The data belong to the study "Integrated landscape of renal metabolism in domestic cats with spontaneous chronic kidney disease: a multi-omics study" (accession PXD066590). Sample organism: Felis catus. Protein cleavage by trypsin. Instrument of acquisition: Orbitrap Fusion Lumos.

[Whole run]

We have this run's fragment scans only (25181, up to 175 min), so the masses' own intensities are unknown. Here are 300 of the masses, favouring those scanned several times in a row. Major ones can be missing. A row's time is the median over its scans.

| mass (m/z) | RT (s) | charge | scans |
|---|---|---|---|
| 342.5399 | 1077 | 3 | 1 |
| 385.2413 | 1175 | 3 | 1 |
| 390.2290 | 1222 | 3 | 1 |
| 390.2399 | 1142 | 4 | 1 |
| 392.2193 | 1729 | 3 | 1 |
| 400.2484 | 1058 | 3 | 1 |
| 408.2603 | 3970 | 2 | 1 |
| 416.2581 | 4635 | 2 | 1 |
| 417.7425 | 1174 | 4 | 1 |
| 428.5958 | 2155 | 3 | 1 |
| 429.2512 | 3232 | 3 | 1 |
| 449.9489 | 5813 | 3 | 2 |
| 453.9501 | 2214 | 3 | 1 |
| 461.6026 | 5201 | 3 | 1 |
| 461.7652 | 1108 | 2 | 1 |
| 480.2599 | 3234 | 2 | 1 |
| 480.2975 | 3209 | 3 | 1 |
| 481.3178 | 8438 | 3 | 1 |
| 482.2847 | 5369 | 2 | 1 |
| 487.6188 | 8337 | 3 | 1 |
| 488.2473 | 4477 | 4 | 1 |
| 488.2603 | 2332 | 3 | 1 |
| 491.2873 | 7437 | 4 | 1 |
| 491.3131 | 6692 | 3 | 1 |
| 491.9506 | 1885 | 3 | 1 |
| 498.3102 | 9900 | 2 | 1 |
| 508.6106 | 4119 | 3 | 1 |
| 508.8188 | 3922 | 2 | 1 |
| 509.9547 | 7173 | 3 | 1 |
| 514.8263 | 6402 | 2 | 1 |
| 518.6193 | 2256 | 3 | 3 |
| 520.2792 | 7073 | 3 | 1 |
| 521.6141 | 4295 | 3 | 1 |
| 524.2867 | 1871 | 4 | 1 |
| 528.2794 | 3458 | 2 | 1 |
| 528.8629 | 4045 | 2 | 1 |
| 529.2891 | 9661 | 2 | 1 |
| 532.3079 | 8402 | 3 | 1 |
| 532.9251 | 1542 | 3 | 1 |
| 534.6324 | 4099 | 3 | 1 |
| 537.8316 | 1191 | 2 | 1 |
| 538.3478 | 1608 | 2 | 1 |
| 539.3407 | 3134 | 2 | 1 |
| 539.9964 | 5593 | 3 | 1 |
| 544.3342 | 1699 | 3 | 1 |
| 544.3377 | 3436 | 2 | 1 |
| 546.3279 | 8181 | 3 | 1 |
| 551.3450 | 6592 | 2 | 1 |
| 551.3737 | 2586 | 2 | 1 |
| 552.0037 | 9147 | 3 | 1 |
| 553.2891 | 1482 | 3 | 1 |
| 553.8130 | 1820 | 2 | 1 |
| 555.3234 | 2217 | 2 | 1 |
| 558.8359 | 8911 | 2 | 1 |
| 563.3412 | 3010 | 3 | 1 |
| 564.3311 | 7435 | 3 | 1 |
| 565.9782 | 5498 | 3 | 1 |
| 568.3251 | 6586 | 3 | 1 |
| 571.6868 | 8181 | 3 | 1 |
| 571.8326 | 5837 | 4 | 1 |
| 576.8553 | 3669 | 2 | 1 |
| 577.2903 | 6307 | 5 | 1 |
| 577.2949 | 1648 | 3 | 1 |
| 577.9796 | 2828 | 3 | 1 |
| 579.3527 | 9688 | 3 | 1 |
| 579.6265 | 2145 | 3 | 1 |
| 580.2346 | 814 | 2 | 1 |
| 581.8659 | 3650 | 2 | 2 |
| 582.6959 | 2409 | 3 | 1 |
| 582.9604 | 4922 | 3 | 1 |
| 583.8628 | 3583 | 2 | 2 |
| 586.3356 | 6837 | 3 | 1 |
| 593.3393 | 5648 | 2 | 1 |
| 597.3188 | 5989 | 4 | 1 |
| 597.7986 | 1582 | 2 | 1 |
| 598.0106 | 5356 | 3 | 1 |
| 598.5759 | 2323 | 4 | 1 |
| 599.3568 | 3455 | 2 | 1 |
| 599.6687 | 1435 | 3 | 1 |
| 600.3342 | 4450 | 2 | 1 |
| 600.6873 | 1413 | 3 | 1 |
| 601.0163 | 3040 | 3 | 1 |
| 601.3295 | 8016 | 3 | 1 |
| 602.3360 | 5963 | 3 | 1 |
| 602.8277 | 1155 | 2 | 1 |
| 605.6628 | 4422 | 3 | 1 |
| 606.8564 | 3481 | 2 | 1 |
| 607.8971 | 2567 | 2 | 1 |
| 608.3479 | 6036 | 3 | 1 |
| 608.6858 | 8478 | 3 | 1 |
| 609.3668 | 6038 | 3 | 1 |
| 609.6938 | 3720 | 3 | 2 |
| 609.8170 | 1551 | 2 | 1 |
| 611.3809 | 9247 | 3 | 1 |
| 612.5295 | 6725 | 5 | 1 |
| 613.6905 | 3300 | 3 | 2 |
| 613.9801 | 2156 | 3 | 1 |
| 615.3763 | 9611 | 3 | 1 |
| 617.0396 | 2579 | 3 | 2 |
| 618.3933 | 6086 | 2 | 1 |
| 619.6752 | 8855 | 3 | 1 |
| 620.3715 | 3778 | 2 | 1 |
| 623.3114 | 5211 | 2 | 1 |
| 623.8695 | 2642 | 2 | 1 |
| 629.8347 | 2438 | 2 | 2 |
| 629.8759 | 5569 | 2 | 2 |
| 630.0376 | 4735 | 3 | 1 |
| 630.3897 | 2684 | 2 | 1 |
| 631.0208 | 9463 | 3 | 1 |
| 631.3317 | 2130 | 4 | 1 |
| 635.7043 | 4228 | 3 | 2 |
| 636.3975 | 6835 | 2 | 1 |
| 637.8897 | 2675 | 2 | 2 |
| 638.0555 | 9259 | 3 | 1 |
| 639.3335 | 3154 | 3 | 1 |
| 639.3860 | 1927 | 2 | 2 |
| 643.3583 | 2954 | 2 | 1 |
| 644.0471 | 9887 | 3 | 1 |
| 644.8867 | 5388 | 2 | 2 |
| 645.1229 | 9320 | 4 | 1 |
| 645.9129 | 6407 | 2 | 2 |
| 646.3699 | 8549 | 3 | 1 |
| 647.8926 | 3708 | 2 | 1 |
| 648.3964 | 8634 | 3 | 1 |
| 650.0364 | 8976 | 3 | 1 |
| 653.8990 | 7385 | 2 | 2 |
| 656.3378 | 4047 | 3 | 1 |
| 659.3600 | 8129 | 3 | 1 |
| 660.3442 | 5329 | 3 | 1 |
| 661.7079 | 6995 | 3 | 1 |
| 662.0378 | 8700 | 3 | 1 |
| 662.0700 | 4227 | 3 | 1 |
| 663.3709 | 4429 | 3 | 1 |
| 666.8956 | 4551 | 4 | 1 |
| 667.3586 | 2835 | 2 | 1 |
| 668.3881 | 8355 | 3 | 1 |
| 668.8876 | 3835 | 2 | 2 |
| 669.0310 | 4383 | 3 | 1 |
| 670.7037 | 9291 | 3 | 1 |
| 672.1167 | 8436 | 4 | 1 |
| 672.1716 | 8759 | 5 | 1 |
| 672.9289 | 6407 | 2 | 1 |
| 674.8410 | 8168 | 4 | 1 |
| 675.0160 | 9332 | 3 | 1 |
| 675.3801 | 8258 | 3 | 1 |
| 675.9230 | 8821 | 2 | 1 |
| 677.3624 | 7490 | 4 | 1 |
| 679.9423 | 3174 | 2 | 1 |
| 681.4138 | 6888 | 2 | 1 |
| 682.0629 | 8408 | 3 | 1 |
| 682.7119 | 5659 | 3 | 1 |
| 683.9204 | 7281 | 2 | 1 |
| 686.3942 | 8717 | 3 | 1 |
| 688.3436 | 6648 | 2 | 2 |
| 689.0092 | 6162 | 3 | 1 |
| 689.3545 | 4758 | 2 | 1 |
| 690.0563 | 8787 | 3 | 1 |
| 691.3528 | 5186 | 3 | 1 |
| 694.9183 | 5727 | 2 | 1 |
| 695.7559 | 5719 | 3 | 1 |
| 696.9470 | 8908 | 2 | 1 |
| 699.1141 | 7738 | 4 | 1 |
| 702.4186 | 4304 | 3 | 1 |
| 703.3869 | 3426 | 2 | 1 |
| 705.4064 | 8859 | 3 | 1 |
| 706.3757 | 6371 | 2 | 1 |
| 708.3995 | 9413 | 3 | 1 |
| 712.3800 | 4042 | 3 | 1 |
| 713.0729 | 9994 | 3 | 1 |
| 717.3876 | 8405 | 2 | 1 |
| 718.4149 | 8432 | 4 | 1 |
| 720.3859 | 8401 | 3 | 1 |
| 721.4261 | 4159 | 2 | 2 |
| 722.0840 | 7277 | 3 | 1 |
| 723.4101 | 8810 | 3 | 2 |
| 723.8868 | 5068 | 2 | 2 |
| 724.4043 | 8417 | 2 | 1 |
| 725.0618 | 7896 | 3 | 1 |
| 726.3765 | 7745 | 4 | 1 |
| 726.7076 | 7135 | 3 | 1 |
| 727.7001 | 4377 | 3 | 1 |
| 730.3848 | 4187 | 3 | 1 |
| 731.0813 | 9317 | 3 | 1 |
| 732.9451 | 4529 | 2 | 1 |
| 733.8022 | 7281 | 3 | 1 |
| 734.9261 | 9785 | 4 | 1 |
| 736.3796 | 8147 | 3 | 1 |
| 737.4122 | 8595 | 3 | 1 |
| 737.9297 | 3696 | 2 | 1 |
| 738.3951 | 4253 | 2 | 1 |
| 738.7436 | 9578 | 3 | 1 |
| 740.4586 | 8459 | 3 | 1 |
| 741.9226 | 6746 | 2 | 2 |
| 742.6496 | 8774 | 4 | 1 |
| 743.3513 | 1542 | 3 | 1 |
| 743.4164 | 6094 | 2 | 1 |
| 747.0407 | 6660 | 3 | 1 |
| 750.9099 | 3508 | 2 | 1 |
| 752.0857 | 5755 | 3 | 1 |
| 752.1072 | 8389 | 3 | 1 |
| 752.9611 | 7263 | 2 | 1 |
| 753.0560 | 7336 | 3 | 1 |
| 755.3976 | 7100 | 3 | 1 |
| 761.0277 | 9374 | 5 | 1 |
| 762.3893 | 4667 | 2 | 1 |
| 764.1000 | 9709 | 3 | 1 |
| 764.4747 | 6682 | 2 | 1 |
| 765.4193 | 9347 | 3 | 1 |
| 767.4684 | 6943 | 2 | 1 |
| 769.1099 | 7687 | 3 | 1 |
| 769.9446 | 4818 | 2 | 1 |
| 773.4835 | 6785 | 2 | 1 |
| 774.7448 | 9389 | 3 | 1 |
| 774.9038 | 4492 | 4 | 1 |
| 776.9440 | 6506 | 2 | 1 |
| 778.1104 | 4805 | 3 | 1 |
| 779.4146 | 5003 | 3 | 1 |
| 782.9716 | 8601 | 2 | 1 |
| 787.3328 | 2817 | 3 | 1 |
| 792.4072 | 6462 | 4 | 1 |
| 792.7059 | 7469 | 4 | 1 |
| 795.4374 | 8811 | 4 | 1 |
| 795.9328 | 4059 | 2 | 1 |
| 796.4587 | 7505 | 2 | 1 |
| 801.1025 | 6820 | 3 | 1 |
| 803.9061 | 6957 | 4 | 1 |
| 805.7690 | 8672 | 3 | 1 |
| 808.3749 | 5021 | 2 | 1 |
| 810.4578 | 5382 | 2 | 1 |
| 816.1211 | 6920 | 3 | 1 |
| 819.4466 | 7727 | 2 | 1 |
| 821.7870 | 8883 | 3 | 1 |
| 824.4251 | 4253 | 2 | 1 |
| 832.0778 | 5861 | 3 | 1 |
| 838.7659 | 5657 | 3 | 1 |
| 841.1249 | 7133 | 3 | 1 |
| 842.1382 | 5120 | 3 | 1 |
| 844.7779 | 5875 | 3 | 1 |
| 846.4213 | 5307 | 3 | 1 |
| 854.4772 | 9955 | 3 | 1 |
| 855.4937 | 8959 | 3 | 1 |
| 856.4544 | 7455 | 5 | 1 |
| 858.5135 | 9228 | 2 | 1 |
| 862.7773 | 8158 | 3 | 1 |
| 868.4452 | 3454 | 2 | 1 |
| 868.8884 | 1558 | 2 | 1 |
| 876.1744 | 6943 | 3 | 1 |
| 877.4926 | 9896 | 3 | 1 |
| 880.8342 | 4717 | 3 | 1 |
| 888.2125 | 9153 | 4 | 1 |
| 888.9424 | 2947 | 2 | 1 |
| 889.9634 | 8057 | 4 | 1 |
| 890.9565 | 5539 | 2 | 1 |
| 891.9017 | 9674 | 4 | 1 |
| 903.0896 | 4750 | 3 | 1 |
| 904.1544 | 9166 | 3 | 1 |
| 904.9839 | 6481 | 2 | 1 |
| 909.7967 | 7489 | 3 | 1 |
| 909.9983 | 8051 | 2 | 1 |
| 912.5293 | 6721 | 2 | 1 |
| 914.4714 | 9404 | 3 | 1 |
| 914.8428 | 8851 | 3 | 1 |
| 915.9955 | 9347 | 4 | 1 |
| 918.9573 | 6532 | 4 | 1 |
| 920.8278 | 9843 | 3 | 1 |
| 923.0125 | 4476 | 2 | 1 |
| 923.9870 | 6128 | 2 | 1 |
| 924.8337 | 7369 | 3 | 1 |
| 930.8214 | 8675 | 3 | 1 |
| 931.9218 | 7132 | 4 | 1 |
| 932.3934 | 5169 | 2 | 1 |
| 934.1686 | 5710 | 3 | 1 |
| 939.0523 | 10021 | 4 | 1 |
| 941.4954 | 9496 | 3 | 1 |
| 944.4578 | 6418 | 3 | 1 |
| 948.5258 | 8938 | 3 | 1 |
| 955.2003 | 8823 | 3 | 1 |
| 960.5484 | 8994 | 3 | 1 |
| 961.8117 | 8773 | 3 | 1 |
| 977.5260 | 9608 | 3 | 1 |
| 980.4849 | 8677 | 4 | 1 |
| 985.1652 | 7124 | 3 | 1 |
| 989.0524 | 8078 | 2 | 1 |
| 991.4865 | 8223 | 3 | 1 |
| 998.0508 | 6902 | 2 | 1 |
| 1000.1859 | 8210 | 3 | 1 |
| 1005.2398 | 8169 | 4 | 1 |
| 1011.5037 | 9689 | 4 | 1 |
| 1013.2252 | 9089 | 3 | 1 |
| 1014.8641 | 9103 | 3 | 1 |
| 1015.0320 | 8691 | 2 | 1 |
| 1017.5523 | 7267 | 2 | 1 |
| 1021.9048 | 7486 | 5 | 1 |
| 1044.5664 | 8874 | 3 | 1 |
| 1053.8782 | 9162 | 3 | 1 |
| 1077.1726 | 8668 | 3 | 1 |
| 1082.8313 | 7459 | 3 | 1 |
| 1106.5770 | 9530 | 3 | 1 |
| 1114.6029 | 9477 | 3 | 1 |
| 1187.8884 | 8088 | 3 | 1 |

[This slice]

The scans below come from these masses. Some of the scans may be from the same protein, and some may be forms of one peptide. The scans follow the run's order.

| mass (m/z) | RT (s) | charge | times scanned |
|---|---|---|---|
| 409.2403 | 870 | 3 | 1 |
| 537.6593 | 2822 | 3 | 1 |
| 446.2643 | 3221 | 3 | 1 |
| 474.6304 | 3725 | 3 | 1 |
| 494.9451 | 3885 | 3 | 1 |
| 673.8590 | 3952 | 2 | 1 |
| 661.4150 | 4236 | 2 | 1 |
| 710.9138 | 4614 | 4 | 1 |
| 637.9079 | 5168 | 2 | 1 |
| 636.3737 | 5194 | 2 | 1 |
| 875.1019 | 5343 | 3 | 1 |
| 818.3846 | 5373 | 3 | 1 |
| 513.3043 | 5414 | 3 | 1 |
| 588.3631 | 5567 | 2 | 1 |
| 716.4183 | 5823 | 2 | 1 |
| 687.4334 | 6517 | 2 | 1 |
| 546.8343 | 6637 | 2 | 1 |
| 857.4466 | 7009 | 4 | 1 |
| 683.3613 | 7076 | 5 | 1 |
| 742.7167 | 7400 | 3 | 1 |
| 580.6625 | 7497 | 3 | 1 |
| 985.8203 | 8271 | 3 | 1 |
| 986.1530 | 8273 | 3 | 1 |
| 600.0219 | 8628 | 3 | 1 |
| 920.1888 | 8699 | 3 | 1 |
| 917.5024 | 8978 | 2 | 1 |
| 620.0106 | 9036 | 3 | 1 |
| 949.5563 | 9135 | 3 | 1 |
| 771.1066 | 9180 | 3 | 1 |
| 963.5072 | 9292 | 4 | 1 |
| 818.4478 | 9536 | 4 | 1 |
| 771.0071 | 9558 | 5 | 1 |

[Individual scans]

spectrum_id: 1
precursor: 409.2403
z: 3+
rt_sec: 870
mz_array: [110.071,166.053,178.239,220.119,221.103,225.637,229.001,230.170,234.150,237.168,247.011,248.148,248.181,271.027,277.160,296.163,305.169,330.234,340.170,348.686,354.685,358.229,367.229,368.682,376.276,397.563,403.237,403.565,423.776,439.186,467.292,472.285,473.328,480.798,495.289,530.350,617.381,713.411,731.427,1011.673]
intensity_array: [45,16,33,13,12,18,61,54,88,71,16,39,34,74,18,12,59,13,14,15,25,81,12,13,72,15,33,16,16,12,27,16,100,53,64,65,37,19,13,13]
Peak assignments: y1 +K(+229.16) 376.276, y2 +P 473.328, y2(2+) 237.168, y3 +G 530.350, y4 +S 617.381, y5 +N 731.427, b1 +(+229.16)-Q 358.229, b2 +H 495.289, b2(2+) 248.148, b3(2+) +N 305.169, b4(2+) +S 348.686, y5-H2O 713.411, b3-H2O(2+) 296.163, b4-NH3(2+) 340.170, b5-NH3(2+) 368.682, a1 330.234, a2 467.292, precursor-H2O(3+) 403.237, precursor-NH3(3+) 403.565, imm H 110.071, whole tag 230.170
Leading candidate: (+229.16)-QHNSGPK(+229.16) (99%)
Protein: Succinate--CoA ligase [ADP/GDP-forming] subunit alpha, mitochondrial (SUCLG1, A0ABI7VZX1)

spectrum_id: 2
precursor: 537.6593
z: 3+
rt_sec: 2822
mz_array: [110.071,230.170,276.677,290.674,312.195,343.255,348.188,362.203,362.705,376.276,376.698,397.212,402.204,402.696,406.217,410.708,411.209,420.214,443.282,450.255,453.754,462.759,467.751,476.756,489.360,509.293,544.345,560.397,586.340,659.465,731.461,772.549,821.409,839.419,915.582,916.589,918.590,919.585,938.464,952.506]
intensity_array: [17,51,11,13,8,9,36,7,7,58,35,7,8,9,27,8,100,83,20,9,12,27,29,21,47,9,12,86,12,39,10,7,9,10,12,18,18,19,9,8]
Peak assignments: y1 +K(+229.16) 376.276, y2 +L 489.360, y3 +A 560.397, y4 +V 659.465, y5 +L 772.549, b2 +(+229.16)-VN 443.282, b3(2+) +H 290.674, b4(2+) +D 348.188, b5(2+) +G 376.698, b6 +S 839.419, b6(2+) 420.214, b7 +L 952.506, b7(2+) 476.756, b6-H2O 821.409, b6-H2O(2+) 411.209, b7-H2O(2+) 467.751, imm H 110.071, whole tag 230.170
Leading candidate: (+229.16)-VNHDGSLVALK(+229.16) (99%)
Protein: Cadherin-13 (CDH13, A0ABI7WFR5)

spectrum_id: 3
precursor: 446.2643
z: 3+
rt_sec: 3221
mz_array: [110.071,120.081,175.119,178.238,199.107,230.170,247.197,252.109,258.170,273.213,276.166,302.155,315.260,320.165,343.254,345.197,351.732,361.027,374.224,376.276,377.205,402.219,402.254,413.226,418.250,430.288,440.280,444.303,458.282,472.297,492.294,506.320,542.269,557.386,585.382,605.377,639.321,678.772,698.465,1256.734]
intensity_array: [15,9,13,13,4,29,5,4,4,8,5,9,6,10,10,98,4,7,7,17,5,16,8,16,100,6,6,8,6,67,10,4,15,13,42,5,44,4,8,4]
Peak assignments: y1 +R 175.119, y2 +T 276.166, y3 +H 413.226, y4 +E 542.269, y5 +P 639.321, y5(2+) 320.165, b1 +(+229.16)-L 343.254, b2 +E 472.297, b3 +L 585.382, b4 +L 698.465, a1 315.260, a2 444.303, a3 557.386, imm H 110.071, whole tag 230.170
Leading candidate: (+229.16)-LELLPEHTR (99%)
Protein: Neutrophil cytosolic factor 2 (NCF2, A0ABI7WDA0)

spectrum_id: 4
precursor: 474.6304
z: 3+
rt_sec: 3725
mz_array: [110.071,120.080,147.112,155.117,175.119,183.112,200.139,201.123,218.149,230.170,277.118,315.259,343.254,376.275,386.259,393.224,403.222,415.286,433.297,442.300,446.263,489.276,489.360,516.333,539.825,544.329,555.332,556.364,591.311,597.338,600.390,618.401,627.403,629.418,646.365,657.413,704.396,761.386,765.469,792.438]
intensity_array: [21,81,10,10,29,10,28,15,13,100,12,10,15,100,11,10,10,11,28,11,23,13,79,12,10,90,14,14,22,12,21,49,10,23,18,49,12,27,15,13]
Peak assignments: y1 +K(+229.16) 376.275, y2 +L 489.360, y3 +E 618.401, y4 +F 765.469, b2 +K(+229.16)G 415.286, b3 +E 544.329, b4 +I 657.413, y3-H2O 600.390, a3 516.333, a4 629.418, internal-FE 277.118, imm F 120.080, whole tag 230.170
Leading candidate: K(+229.16)GEIFELK(+229.16) (85%); (+229.16)-KGEIFELK(+229.16) (10%)
Positional isomers that this scan does not fully resolve.
Protein: AP complex subunit beta (AP2B1, A0ABI7YT77)

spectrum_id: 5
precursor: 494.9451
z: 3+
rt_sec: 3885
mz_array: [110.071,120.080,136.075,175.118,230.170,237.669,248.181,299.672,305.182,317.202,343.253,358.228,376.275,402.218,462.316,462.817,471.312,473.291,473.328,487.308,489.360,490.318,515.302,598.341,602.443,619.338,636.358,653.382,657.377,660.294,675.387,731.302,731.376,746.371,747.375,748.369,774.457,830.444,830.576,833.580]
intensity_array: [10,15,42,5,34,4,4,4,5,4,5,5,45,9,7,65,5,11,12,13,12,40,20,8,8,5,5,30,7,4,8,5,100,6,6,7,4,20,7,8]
Peak assignments: y1 +K(+229.16) 376.275, y2 +N 490.318, y3 +Y 653.382, b2 +(+229.16)-DG 402.218, b3 +L 515.302, b5 +TD 731.376, b6 +V 830.444, y2-NH3 473.291, y3-NH3 636.358, b4-H2O 598.341, a1 317.202, a3 487.308, imm Y 136.075, whole tag 230.170
Leading candidate: (+229.16)-DGLTDVYNK(+229.16) (99%)
Protein: Acetyl-CoA acetyltransferase, mitochondrial (ACAT1, A0ABI7XE45)

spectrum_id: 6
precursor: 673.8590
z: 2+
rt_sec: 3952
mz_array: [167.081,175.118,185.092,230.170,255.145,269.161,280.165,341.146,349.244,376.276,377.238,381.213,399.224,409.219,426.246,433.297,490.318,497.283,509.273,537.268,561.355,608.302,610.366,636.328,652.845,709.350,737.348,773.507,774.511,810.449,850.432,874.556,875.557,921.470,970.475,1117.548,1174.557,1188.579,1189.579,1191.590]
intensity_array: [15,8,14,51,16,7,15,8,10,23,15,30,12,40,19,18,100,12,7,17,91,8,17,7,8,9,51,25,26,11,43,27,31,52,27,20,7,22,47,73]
Peak assignments: y1 +R 175.118, y4 +PGP 426.246, y5 +A 497.283, y6 +L 610.366, y8 +AE 810.449, y9 +C(+57.02) 970.475, b1 +(+229.16)-F 377.238, b2 +C(+57.02) 537.268, b3 +A 608.302, b4 +E 737.348, b5 +L 850.432, b6 +A 921.470, y2-NH3 255.145, y4-NH3 409.219, a1 349.244, a2 509.273, a4 709.350, whole tag 230.170
Leading candidate: (+229.16)-FC(+57.02)AELAPGPR (99%)
Protein: UDP-N-acetylglucosamine pyrophosphorylase 1 like 1 (UAP1L1, A0ABI7Z7D8)

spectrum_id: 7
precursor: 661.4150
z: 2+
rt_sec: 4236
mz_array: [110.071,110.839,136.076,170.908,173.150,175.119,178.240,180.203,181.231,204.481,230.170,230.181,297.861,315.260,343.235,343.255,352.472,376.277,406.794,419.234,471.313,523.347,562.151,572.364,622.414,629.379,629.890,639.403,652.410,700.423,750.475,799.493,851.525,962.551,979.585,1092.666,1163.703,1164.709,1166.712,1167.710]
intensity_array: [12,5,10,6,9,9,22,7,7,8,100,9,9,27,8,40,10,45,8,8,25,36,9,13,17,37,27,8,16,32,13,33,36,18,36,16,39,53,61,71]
Peak assignments: y1 +K(+229.16) 376.277, y2 +F 523.347, y3 +V 622.414, y4 +Q 750.475, y5 +T 851.525, y6 +Q 979.585, b1 +(+229.16)-L 343.255, b2 +Q 471.313, b3 +T 572.364, b4 +Q 700.423, b5 +V 799.493, y6-NH3 962.551, a1 315.260, precursor-H2O(2+) 652.410, whole tag 230.170
Leading candidate: (+229.16)-LQTQVFK(+229.16) (99%)
Protein: Small ribosomal subunit protein uS4 (RPS9, A0ABI8AN47)

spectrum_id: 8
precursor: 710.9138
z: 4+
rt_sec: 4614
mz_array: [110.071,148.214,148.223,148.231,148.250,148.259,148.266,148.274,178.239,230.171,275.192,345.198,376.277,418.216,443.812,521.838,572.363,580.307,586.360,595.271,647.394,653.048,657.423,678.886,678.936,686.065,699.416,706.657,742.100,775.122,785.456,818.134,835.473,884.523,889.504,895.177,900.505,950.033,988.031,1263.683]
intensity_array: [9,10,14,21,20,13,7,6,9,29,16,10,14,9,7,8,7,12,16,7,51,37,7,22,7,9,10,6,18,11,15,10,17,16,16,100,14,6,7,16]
Peak assignments: y7 785.456, y8 +V 884.523, y13(2+) 835.473, b1 +(+229.16)-D 345.198, b5(2+) 521.838, b6(2+) +E 586.360, b11(3+) 653.048, b12(3+) +V 686.065, b14(3+) +PA 742.100, b15(3+) +V 775.122, b16(3+) +E 818.134, precursor-NH3(4+) 706.657, internal-K(+229.16)DV 572.363, whole tag 230.171
Leading candidate: (+229.16)-DIK(+229.16)VQEPESK(+229.16)DVPAVEITR (99%)
Protein: Amine oxidase (MAOA, A0ABI7VTN5)

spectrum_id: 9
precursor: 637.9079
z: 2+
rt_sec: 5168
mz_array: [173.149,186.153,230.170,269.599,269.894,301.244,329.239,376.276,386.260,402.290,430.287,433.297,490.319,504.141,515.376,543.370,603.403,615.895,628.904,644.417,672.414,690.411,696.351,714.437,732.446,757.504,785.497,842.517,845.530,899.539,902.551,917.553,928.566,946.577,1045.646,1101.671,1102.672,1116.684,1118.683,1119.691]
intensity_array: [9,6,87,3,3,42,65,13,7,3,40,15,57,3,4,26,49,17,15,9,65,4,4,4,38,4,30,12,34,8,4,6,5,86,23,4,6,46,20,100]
Peak assignments: y1 +K(+229.16) 376.276, y2 +G 433.297, y3 +G 490.319, y4 +L 603.403, y5 +E 732.446, y6 +L 845.530, y7 +T 946.577, b1 +(+229.16)-V 329.239, b2 +T 430.287, b3 +L 543.370, b4 +E 672.414, b5 +L 785.497, b6 +G 842.517, b7 +G 899.539, y5-H2O 714.437, y7-H2O 928.566, a1 301.244, a2 402.290, a3 515.376, a4 644.417, a5 757.504, precursor-H2O(2+) 628.904, whole tag 230.170
Leading candidate: (+229.16)-VTLELGGK(+229.16) (99%)
Protein: Aldehyde dehydrogenase domain-containing protein (ALDH2, A0ABI8ADG5)

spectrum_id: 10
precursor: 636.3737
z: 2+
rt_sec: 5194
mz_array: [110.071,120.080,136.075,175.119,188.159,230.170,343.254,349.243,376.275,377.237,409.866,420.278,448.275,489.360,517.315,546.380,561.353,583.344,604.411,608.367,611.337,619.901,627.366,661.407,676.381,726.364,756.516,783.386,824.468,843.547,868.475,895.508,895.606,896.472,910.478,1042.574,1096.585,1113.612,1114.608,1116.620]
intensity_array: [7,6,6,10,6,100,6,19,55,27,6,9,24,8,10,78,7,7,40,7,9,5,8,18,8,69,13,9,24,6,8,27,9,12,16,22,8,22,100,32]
Peak assignments: y1 +K(+229.16) 376.275, y2 +L 489.360, y3 +G 546.380, y4 +D 661.407, y5 +Y 824.468, y6 +A 895.508, b1 +(+229.16)-F 377.237, b2 +A 448.275, b3 +Y 611.337, b4 +D 726.364, b5 +G 783.386, b6 +L 896.472, a1 349.243, a2 420.278, a3 583.344, a6 868.475, precursor-H2O(2+) 627.366, imm F 120.080, imm Y 136.075, whole tag 230.170
Leading candidate: (+229.16)-FAYDGLK(+229.16) (99%)
Protein: NADH-ubiquinone oxidoreductase 75 kDa subunit, mitochondrial (NDUFS1, A0ABI7ZB33)

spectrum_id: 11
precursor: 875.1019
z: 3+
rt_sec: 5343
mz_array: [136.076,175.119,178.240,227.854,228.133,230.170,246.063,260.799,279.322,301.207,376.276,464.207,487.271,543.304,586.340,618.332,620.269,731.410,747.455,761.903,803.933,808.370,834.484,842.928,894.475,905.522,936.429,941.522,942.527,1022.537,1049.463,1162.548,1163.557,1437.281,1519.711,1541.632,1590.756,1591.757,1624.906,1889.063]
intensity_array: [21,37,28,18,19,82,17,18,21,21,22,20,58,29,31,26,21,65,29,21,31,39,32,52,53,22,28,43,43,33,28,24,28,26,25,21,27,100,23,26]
Peak assignments: y1 +K(+229.16) 376.276, y5 747.455, y6 +S 834.484, y7 +A 905.522, b1 +(+229.16)-A 301.207, b4 +TSE 618.332, b5 +I 731.410, b6 +Y 894.475, b7 +Q 1022.537, imm Y 136.076, whole tag 230.170
Leading candidate: (+229.16)-ATSEIYQNQC(+57.02)YMASGSNLK(+229.16) (99%)
Protein: Septin-type G domain-containing protein (SEPTIN10, A0ABI7VX35)

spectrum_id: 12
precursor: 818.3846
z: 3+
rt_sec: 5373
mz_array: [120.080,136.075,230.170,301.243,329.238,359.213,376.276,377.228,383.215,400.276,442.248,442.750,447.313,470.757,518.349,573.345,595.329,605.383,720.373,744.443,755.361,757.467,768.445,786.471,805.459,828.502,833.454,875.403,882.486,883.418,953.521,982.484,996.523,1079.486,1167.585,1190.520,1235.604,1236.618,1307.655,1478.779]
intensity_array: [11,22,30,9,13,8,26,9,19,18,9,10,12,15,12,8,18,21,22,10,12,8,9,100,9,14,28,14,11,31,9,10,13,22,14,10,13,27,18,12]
Peak assignments: y3 +HAR 383.215, y7 875.403, y9 +GF 1079.486, b3 +(+229.16)-TYT 595.329, b4 +C(+57.02) 755.361, b5 +Q 883.418, b6 +V 982.484, y10-NH3 1190.520, imm F 120.080, imm Y 136.075, whole tag 230.170
Leading candidate: (+229.16)-TYTC(+57.02)QVTYQGFTFEDHAR (90%)
Protein: Ig-like domain-containing protein (IGHM, A0ABI7Y0A9)

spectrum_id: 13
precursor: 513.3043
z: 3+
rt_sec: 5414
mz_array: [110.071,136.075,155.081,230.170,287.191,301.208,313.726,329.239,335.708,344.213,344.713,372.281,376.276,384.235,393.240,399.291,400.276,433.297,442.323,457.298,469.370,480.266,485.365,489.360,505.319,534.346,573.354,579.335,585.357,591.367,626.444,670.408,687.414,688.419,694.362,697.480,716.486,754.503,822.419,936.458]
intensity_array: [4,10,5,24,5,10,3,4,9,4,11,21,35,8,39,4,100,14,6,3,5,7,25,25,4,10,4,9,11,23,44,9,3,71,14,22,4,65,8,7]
Peak assignments: y1 +K(+229.16) 376.276, y2 +L 489.360, y4 +NL 716.486, b2 +(+229.16)-YS 480.266, b3 +V 579.335, b4 +D 694.362, b5 +Q 822.419, b6 +N 936.458, imm Y 136.075, whole tag 230.170
Leading candidate: (+229.16)-YSVDQNLLK(+229.16) (99%)
Protein: Thimet oligopeptidase (THOP1, A0ABI7YAK7)

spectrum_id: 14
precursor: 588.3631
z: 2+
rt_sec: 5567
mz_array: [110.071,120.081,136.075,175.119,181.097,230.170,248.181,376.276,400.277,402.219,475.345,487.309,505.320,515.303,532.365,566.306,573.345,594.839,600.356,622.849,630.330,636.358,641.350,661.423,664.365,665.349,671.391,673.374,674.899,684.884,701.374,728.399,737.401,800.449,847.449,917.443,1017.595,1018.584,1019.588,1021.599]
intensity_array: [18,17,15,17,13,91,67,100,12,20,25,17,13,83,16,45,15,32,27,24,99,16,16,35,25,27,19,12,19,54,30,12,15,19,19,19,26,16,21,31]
Peak assignments: no ion series assigned
Leading candidate: no reliable match

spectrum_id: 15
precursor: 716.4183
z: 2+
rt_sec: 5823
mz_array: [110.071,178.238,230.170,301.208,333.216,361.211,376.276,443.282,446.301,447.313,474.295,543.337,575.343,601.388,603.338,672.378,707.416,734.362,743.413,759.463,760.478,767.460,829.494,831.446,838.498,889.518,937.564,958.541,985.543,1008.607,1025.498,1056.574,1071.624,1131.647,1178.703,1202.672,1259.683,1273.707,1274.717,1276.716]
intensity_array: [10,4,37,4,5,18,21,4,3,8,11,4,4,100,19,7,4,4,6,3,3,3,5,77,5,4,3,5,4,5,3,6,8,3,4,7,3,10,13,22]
Peak assignments: y1 +K(+229.16) 376.276, y3 +PQ 601.388, y5 +LD 829.494, y6 +E 958.541, y7 +L 1071.624, b1 +(+229.16)-M 361.211, b2 +L 474.295, b3 +E 603.338, b5 +LD 831.446, a1 333.216, a2 446.301, a3 575.343, precursor-H2O(2+) 707.416, whole tag 230.170
Leading candidate: (+229.16)-MLELDPQK(+229.16) (99%)
Protein: Acetyl-CoA acetyltransferase, mitochondrial (ACAT1, A0ABI7XE45)

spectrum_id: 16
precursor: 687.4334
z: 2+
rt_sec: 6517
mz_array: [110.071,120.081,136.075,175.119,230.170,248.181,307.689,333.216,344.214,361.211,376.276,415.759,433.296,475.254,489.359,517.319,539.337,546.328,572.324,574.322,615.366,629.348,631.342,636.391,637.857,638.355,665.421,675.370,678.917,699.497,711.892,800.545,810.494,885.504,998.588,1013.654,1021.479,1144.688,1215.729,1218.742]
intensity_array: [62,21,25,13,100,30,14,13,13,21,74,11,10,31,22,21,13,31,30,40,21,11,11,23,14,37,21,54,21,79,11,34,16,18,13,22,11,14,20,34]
Peak assignments: y1 +K(+229.16) 376.276, y2 +L 489.359, y4 +PL 699.497, y5 +T 800.545, y7 +NV 1013.654, b1 +(+229.16)-M 361.211, b2 +N 475.254, b3 +V 574.322, b4 +T 675.370, b6 +PL 885.504, b7 +L 998.588, a1 333.216, a3 546.328, precursor-NH3(2+) 678.917, whole tag 230.170
Leading candidate: (+229.16)-MNVTPLLK(+229.16) (99%)
Protein: Angiotensin-converting enzyme 2 (ACE2, Q56H28)

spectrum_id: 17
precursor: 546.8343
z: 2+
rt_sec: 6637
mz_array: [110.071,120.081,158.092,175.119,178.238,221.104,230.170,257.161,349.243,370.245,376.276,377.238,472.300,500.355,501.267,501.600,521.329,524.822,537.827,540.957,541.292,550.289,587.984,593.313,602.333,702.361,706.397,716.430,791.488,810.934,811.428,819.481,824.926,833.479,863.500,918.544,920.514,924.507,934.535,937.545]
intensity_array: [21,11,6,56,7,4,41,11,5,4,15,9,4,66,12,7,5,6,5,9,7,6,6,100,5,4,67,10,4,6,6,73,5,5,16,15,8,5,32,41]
Peak assignments: y1 +R 175.119, y4 +ILV 500.355, y6 +TD 716.430, b1 +(+229.16)-F 377.238, b3 +TD 593.313, b4 +I 706.397, b5 +L 819.481, b6 +V 918.544, y1-NH3 158.092, y2-NH3 257.161, y3-NH3 370.245, a1 349.243, a5 791.488, precursor-H2O(2+) 537.827, imm F 120.081, whole tag 230.170
Leading candidate: (+229.16)-FTDILVR (95%)
Protein: RNA helicase (DHX15, A0ABI7YXM1)

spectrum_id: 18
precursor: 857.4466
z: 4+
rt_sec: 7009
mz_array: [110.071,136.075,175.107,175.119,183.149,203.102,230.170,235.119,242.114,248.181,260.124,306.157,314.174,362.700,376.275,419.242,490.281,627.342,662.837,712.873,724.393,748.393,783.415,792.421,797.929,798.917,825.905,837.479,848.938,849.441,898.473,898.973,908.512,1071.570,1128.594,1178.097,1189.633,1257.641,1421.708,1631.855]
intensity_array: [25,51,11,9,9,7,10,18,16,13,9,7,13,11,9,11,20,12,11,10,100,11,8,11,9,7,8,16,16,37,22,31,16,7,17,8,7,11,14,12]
Peak assignments: y1 +R 175.119, y2 +M 306.157, y3 +I 419.242, y4 +A 490.281, y5 +H 627.342, y5(2+) 314.174, y6 +P 724.393, y6(2+) 362.700, y7 +L 837.479, y8 +A 908.512, y9 +Y 1071.570, y10 +G 1128.594, y11 +E 1257.641, b15(2+) 848.938, b16(2+) +V 898.473, b21(2+) 1178.097, internal-PH 235.119, imm H 110.071, imm Y 136.075, whole tag 230.170, b15(2+) 13C 849.441, b16(2+) 13C 898.973
Leading candidate: (+229.16)-TTGIVLDSGDGVTHNVPIYEGYALPHAIMR selected as M+1 (80%)
Protein: a variant or close relative of Actin, cytoplasmic 1 (ACTB, A0ABI7WIJ4), if the peptide is right

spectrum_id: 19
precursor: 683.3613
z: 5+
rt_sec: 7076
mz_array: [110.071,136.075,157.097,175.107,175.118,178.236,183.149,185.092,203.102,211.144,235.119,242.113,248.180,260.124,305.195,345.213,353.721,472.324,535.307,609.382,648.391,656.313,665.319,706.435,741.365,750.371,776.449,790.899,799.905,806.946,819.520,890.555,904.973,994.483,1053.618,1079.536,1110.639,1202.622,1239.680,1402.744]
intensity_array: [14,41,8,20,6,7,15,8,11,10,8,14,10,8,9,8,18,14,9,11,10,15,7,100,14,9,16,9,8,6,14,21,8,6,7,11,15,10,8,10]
Peak assignments: y1 +R 175.118, y4 +AIL 472.324, y5 +H 609.382, y5(2+) 305.195, y6 +P 706.435, y6(2+) 353.721, y7 +L 819.520, y8 +A 890.555, y9 +Y 1053.618, y10 +G 1110.639, y11 +E 1239.680, y12 +Y 1402.744, y14(2+) +PI 806.946, internal-GV 157.097, internal-PI-CO 183.149, internal-PI 211.144, internal-PH 235.119, imm H 110.071, imm Y 136.075
Leading candidate: (+229.16)-TTGIVMDSGDGVTHTVPIYEGYALPHAILR (90%)
Protein: Actin, cytoplasmic 1 (ACTB, A0ABI7WIJ4)

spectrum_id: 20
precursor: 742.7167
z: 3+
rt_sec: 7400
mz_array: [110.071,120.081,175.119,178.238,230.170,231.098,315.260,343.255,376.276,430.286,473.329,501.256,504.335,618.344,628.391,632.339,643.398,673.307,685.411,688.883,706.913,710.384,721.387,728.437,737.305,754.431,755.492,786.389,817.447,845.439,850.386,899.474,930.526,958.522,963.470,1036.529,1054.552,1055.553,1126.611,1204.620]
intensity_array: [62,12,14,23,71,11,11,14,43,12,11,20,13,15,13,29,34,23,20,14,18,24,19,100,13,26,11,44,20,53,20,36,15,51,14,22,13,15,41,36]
Peak assignments: y1 +R 175.119, y6 737.305, y7 +L 850.386, y8 +L 963.470, b1 +(+229.16)-I 343.255, b2 +S 430.286, b4 +PT 628.391, b5 +G 685.411, b6 +C(+57.02) 845.439, b7 +L 958.522, b9 +PA 1126.611, b10(2+) +H 632.339, b11(2+) +L 688.883, y4-CH4SO 501.256, y6-CH4SO 673.307, y7-CH4SO 786.389, y8-CH4SO 899.474, y9-CH4SO 1036.529, y11-CH4SO 1204.620, a1 315.260, a6 817.447, a7 930.526, precursor-CH4SO(3+) 721.387, imm H 110.071, whole tag 230.170
Leading candidate: (+229.16)-ISPTGC(+57.02)LPAHLLGDM(+15.99)WGR (99%)
Protein: Angiotensin-converting enzyme 2 (ACE2, Q56H28)

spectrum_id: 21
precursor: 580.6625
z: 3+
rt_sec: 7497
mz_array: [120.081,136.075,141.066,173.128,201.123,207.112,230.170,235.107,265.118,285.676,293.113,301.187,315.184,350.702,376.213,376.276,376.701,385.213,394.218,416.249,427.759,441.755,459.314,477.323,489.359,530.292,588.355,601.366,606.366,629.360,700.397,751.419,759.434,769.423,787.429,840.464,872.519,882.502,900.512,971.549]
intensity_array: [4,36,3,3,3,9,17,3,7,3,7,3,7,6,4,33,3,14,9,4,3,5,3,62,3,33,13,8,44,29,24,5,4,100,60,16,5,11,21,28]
Peak assignments: y1 +K(+229.16) 376.276, y2 +T 477.323, y3 +E 606.366, y4 +Y 769.423, y5 +A 840.464, b1 +(+229.16)-W 416.249, b2 +N 530.292, b3 +V 629.360, b4 +A 700.397, b5 +S 787.429, b6 +L 900.512, b7 +A 971.549, y2-H2O 459.314, y3-H2O 588.355, y4-H2O 751.419, y4-H2O(2+) 376.213, y4-NH3(2+) 376.701, b6-H2O 882.502, a3 601.366, a5 759.434, a6 872.519, internal-SL-CO 173.128, internal-SL 201.123, internal-AY-CO 207.112, internal-AY 235.107, internal-YE-CO 265.118, internal-YE 293.113, imm Y 136.075, whole tag 230.170
Leading candidate: (+229.16)-WNVASLAYETK(+229.16) (99%)
Protein: Complement component C9 (C9, A0ABI8A5A3)

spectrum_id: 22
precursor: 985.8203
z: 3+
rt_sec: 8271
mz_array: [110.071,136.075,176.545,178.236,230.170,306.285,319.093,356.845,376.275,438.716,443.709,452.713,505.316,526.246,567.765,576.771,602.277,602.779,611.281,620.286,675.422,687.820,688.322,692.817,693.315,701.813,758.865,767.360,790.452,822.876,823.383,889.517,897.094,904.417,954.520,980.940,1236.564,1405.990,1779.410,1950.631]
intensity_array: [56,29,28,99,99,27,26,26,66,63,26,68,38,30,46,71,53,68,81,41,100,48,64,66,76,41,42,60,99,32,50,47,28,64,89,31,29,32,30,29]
Peak assignments: y1 +K(+229.16) 376.275, y2 +E 505.316, y4 +GL 675.422, y5 +D 790.452, y6 +V 889.517, b4 767.360, b5 +H 904.417, b5(2+) 452.713, b6(2+) +F 526.246, b7(2+) +T 576.771, b8(2+) +S 620.286, b9(2+) +Y 701.813, b11(2+) +LE 822.876, b5-H2O(2+) 443.709, b7-H2O(2+) 567.765, b8-H2O(2+) 611.281, b9-H2O(2+) 692.817, imm H 110.071, imm Y 136.075, whole tag 230.170, b9-H2O(2+) 13C 693.315, b11(2+) 13C 823.383
Leading candidate: (+229.16)-FEC(+57.02)THFTSYLEYSTAVDGLEK(+229.16) (99%)
Protein: Catechol O-methyltransferase (COMT, A0ABI7ZH93)

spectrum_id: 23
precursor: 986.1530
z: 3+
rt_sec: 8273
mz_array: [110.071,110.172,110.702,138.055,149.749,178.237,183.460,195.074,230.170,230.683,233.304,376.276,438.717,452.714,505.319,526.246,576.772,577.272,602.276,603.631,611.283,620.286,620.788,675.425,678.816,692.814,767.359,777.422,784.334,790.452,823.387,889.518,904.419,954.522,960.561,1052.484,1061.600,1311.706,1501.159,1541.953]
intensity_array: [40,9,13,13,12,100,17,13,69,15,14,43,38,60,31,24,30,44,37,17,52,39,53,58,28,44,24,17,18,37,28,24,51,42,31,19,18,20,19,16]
Peak assignments: y1 +K(+229.16) 376.276, y2 +E 505.319, y4 +GL 675.425, y5 +D 790.452, y6 +V 889.518, y7 +A 960.561, y8 +T 1061.600, y10 +YS 1311.706, y12(2+) +LE 777.422, b4 767.359, b5 +H 904.419, b5(2+) 452.714, b6(2+) +F 526.246, b7(2+) +T 576.772, b8(2+) +S 620.286, b8-H2O(2+) 611.283, b9-H2O(2+) 692.814, imm H 110.071, whole tag 230.170, b7(2+) 13C 577.272, b8(2+) 13C 620.788
Leading candidate: (+229.16)-FEC(+57.02)THFTSYLEYSTAVDGLEK(+229.16) selected as M+1 (99%)
Protein: Catechol O-methyltransferase (COMT, A0ABI7ZH93)

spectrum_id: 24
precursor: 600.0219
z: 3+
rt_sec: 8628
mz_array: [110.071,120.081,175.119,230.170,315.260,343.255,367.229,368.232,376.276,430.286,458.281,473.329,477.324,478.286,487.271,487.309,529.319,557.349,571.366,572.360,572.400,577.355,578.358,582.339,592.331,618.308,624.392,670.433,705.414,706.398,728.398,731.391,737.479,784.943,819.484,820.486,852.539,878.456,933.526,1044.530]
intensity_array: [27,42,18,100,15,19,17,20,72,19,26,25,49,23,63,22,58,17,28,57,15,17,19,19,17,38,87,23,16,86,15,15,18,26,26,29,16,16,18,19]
Peak assignments: y1 +K(+229.16) 376.276, y2 +T 477.324, y3 +F 624.392, y4 +I 737.479, b2 +(+229.16)-TF 478.286, b3 +V 577.355, b4 +E 706.398, b5 +I 819.484, b6 +N 933.526, imm F 120.081, whole tag 230.170
Leading candidate: (+229.16)-TFVEINQIFTK(+229.16) (99%)
Protein: Solute carrier family 2, facilitated glucose transporter member 5 (SLC2A5, A0ABI8AH86)

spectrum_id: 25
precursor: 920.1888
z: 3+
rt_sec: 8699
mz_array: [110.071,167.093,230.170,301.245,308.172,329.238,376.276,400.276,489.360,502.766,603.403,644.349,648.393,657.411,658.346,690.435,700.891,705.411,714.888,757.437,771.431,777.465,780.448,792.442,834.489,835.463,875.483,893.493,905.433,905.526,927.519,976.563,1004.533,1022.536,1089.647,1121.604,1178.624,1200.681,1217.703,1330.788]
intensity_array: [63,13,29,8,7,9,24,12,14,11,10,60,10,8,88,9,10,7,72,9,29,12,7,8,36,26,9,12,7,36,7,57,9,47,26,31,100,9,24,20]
Peak assignments: y1 +K(+229.16) 376.276, y2 +L 489.360, y3 +N 603.403, y4 +S 690.435, y5 +S 777.465, y6 +G 834.489, y7 +A 905.526, y8 +A 976.563, y9 +I 1089.647, y10 +Q 1217.703, y11 +I 1330.788, b1 +(+229.16)-V 329.238, b2 +A 400.276, b4 +FT 648.393, b5 +G 705.411, b6 +S 792.442, b7 +T 893.493, b8 +E 1022.536, b9 +V 1121.604, b10 +G 1178.624, b11(2+) +H 658.346, b12(2+) +L 714.888, b13(2+) +I 771.431, b14(2+) +Q 835.463, b16(2+) +IA 927.519, y10-NH3 1200.681, b7-H2O 875.483, b8-H2O 1004.533, a1 301.245, internal-GHL 308.172, imm H 110.071, whole tag 230.170
Leading candidate: (+229.16)-VAFTGSTEVGHLIQIAAGSSNLK(+229.16) (99%)
Protein: Aldehyde dehydrogenase domain-containing protein (ALDH2, A0ABI8ADG5)

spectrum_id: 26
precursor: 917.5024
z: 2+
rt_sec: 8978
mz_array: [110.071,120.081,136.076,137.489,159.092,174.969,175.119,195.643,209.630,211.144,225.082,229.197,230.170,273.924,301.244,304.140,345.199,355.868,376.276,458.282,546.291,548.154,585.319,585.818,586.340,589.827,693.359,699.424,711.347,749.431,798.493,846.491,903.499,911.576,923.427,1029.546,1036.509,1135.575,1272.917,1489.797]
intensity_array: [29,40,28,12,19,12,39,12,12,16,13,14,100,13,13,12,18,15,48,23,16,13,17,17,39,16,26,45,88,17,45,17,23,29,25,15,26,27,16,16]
Peak assignments: y1 +R 175.119, y5 711.347, y7 +PD 923.427, y8 +L 1036.509, y9 +V 1135.575, y12 +LQL 1489.797, b1 +(+229.16)-D 345.199, b2 +L 458.282, b3 +Q 586.340, b4 +L 699.424, b5 +V 798.493, b6 +L 911.576, internal-LP 211.144, imm F 120.081, imm Y 136.076, whole tag 230.170
Leading candidate: (+229.16)-DLQLVLPDYFPER (99%)
Protein: BTB domain-containing protein (KCTD12, A0ABI7WJX0)

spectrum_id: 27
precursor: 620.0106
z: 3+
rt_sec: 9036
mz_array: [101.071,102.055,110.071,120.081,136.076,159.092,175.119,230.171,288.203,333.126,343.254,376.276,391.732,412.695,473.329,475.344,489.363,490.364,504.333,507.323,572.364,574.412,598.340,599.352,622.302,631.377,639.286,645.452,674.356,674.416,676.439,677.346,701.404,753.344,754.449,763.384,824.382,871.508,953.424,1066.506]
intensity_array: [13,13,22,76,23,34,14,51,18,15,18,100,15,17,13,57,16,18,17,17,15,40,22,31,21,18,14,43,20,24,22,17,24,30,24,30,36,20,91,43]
Peak assignments: y1 +K(+229.16) 376.276, y2 +V 475.344, y3 +V 574.412, y4 +A 645.452, b3 +(+229.16)-YDN 622.302, b4 +M 753.344, b5 +A 824.382, b6 +E 953.424, b7 +L 1066.506, imm E 102.055, imm F 120.081, imm Y 136.076, whole tag 230.171
Leading candidate: (+229.16)-YDNMAELFAVVK(+229.16) (99%)
Protein: Vacuolar protein sorting-associated protein 28 homolog (TCP11L2, A0ABI7VT40)

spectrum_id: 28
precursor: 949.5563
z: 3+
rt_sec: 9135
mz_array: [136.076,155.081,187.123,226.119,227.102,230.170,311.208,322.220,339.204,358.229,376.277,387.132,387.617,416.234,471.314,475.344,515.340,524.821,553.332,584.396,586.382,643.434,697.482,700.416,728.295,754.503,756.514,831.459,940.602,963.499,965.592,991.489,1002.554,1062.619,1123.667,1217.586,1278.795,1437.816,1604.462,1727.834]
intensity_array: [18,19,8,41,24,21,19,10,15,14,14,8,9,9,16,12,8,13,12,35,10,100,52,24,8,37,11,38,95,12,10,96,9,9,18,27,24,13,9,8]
Peak assignments: y4 643.434, y4(2+) 322.220, y5 +L 756.514, y7 +PS 940.602, y11 1278.795, b1 +(+229.16)-Q 358.229, b2 +I 471.314, b3 +L 584.396, b4 +L 697.482, b5 +G 754.503, b7 +PN 965.592, b9 +TG 1123.667, b13 1437.816, internal-GP 155.081, internal-PGA 226.119, internal-PGAL 339.204, whole tag 230.170
Leading candidate: (+229.16)-QILLGPNTGLSGGMPGALPSLPGK(+229.16)L (99%)
Protein: Mitochondrial import receptor subunit TOM22 homolog (TOMM22, A0ABI7YIF1)

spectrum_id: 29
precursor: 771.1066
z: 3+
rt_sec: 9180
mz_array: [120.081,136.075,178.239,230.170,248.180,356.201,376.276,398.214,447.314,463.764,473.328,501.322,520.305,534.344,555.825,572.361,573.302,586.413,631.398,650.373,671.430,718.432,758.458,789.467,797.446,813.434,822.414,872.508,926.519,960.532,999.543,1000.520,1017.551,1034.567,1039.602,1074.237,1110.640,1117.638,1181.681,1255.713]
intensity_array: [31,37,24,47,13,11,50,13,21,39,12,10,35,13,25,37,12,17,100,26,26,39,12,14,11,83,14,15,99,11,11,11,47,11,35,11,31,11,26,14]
Peak assignments: y1 +K(+229.16) 376.276, y2 +A 447.314, y3 +S 534.344, y4 +P 631.398, y5 +S 718.432, y6 +A 789.467, y8 +GN 960.532, y9 +G 1017.551, b4 650.373, b5 +Y 813.434, b6 +L 926.519, b7 +L 1039.602, b8 +A 1110.640, b9 +A 1181.681, y9-H2O 999.543, y9-NH3 1000.520, imm Y 136.075, whole tag 230.170
Leading candidate: (+229.16)-YVASYLLAALGGNASPSAK(+229.16) (99%)
Protein: Large ribosomal subunit protein P2 (RPLP2, A0ABI7W5G5)

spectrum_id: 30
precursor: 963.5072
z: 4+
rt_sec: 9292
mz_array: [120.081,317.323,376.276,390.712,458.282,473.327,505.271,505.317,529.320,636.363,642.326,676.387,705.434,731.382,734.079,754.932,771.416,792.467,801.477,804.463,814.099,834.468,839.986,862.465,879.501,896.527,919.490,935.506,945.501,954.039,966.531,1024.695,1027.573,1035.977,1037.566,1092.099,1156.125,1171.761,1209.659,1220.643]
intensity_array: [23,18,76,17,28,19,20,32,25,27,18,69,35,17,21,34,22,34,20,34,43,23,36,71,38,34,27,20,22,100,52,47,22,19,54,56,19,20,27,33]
Peak assignments: y1 +K(+229.16) 376.276, y2 +E 505.317, y4 +SL 705.434, y5 +S 792.467, y6 +S 879.501, y7 +S 966.531, y8 +A 1037.566, y10 +TA 1209.659, b8(2+) 754.932, b9(2+) +V 804.463, b10(2+) +A 839.986, b11(2+) +L 896.527, b12(2+) +D 954.039, b12(3+) 636.363, b13(2+) +F 1027.573, b14(2+) +E 1092.099, b15(2+) +Q 1156.125, b16(2+) +E 1220.643, b16(3+) 814.099, y6-NH3 862.465, imm F 120.081
Leading candidate: DIK(+229.16)EK(+229.16)LC(+57.02)YVALDFEQEMATAASSSSLEK(+229.16) (99%)
Protein: Actin, cytoplasmic 1 (ACTB, A0ABI7WIJ4)

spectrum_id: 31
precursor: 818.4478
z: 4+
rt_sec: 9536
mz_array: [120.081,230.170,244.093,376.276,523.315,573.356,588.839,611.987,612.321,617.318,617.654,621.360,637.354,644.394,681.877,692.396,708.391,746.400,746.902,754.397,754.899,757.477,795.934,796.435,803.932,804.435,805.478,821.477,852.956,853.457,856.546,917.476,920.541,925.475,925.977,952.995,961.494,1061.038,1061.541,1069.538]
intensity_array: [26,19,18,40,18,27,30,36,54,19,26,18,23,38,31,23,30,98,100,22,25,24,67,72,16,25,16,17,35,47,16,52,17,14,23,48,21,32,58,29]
Peak assignments: y1 +K(+229.16) 376.276, y2 +M(+15.99) 523.315, y3 +N 637.354, y4 +A 708.391, y5 +L 821.477, y6 +V 920.541, b6(2+) 588.839, b7(2+) +W 681.877, b8(2+) +E 746.400, b9(2+) +V 795.934, b10(2+) +N 852.956, b11(2+) +E 917.476, b12(2+) +A 952.995, y3-CH4SO 573.356, y4-CH4SO 644.394, y5-CH4SO 757.477, y6-CH4SO 856.546, b14-H2O(2+) 1061.038, b14-NH3(2+) 1061.541, internal-NE 244.093, imm F 120.081, whole tag 230.170, b8(2+) 13C 746.902, b9(2+) 13C 796.435, b10(2+) 13C 853.457
Leading candidate: (+229.16)-K(+229.16)EDITMWEVNEAFSLVVLANM(+15.99)K(+229.16) (99%)
Protein: Acetyl-CoA acetyltransferase, mitochondrial (ACAT1, A0ABI7XE45)

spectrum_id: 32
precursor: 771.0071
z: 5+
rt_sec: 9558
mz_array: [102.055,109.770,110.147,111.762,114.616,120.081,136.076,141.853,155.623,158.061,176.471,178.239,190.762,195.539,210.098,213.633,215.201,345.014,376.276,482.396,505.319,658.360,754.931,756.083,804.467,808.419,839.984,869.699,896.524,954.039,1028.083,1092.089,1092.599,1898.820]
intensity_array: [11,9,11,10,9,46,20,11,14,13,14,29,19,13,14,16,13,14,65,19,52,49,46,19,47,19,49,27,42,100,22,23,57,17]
Same neutral mass as scan 30, at another charge, but 4 min later. Shared peaks include scan 30's b8(2+), b9(2+), b10(2+), b11(2+), b12(2+), b14(2+), y1 and y2.
Peak assignments: y1 +K(+229.16) 376.276, y2 +E 505.319, b8(2+) 754.931, b9(2+) +V 804.467, b10(2+) +A 839.984, b11(2+) +L 896.524, b12(2+) +D 954.039, b14(2+) +FE 1092.089, imm E 102.055, imm F 120.081, imm Y 136.076, b14(2+) 13C 1092.599
Leading candidate: DIK(+229.16)EK(+229.16)LC(+57.02)YVALDFEQEMATAASSSSLEK(+229.16) (90%)
Protein: Actin, cytoplasmic 1 (ACTB, A0ABI7WIJ4)

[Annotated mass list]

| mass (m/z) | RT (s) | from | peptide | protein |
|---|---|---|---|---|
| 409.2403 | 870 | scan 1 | (+229.16)-QHNSGPK(+229.16) | SUCLG1 |
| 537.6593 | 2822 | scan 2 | (+229.16)-VNHDGSLVALK(+229.16) | CDH13 |
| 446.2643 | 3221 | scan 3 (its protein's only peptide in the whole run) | (+229.16)-LELLPEHTR | NCF2 (rests on one peptide) |
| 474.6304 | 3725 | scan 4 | K(+229.16)GEIFELK(+229.16) (site uncertain) | AP2B1 |
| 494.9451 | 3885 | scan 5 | (+229.16)-DGLTDVYNK(+229.16) | ACAT1 |
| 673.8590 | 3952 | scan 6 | (+229.16)-FC(+57.02)AELAPGPR | UAP1L1 |
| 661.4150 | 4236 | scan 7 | (+229.16)-LQTQVFK(+229.16) | RPS9 |
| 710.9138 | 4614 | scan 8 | (+229.16)-DIK(+229.16)VQEPESK(+229.16)DVPAVEITR | MAOA |
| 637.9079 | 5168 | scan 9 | (+229.16)-VTLELGGK(+229.16) | ALDH2 |
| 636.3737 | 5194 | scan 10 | (+229.16)-FAYDGLK(+229.16) | NDUFS1 |
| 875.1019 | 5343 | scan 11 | (+229.16)-ATSEIYQNQC(+57.02)YMASGSNLK(+229.16) | SEPTIN10 |
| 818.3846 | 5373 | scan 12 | (+229.16)-TYTC(+57.02)QVTYQGFTFEDHAR | IGHM |
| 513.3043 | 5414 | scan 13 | (+229.16)-YSVDQNLLK(+229.16) | THOP1 |
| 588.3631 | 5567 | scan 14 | unknown | - |
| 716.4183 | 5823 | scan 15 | (+229.16)-MLELDPQK(+229.16) | ACAT1 |
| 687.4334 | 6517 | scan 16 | (+229.16)-MNVTPLLK(+229.16) | ACE2 |
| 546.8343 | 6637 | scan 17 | (+229.16)-FTDILVR | DHX15 |
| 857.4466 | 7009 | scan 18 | (+229.16)-TTGIVLDSGDGVTHNVPIYEGYALPHAIMR selected as M+1 (uncertain) | a variant or close relative of ACTB, if the peptide is right |
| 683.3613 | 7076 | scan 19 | (+229.16)-TTGIVMDSGDGVTHTVPIYEGYALPHAILR | ACTB |
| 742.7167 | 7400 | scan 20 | (+229.16)-ISPTGC(+57.02)LPAHLLGDM(+15.99)WGR | ACE2 |
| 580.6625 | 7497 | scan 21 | (+229.16)-WNVASLAYETK(+229.16) | Complement component C9 (A0ABI8A5A3) |
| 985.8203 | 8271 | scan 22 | (+229.16)-FEC(+57.02)THFTSYLEYSTAVDGLEK(+229.16) | COMT |
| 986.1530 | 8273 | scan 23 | (+229.16)-FEC(+57.02)THFTSYLEYSTAVDGLEK(+229.16) selected as M+1 | COMT |
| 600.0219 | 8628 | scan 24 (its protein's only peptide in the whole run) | (+229.16)-TFVEINQIFTK(+229.16) | SLC2A5 (rests on one peptide) |
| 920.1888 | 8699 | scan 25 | (+229.16)-VAFTGSTEVGHLIQIAAGSSNLK(+229.16) | ALDH2 |
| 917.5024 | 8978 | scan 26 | (+229.16)-DLQLVLPDYFPER | KCTD12 |
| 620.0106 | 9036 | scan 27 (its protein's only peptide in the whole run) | (+229.16)-YDNMAELFAVVK(+229.16) | TCP11L2 (rests on one peptide) |
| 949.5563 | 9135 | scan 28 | (+229.16)-QILLGPNTGLSGGMPGALPSLPGK(+229.16)L | TOMM22 |
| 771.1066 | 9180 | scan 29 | (+229.16)-YVASYLLAALGGNASPSAK(+229.16) | RPLP2 |
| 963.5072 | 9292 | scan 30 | DIK(+229.16)EK(+229.16)LC(+57.02)YVALDFEQEMATAASSSSLEK(+229.16) | ACTB |
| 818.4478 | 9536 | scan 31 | (+229.16)-K(+229.16)EDITMWEVNEAFSLVVLANM(+15.99)K(+229.16) | ACAT1 |
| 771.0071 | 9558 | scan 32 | DIK(+229.16)EK(+229.16)LC(+57.02)YVALDFEQEMATAASSSSLEK(+229.16) | ACTB |

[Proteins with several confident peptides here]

- Scans 5, 15 and 31: 3 peptides of Acetyl-CoA acetyltransferase, mitochondrial (ACAT1, A0ABI7XE45). These scans cover residues 182-190 and 344-373 of its 427 residues.
- Scans 9 and 25: 2 peptides of Aldehyde dehydrogenase domain-containing protein (ALDH2, A0ABI8ADG5). These scans cover residues 258-280 and 282-289 of its 596 residues.
- Scans 16 and 20: 2 peptides of Angiotensin-converting enzyme 2 (ACE2, Q56H28). These scans cover residues 256-273 and 579-586 of its 805 residues.
- Scans 19, 30 and 32: 2 peptides of Actin, cytoplasmic 1 (ACTB, A0ABI7WIJ4). These scans cover residues 148-177 and 211-238 of its 375 residues. Scan 18 may belong here too.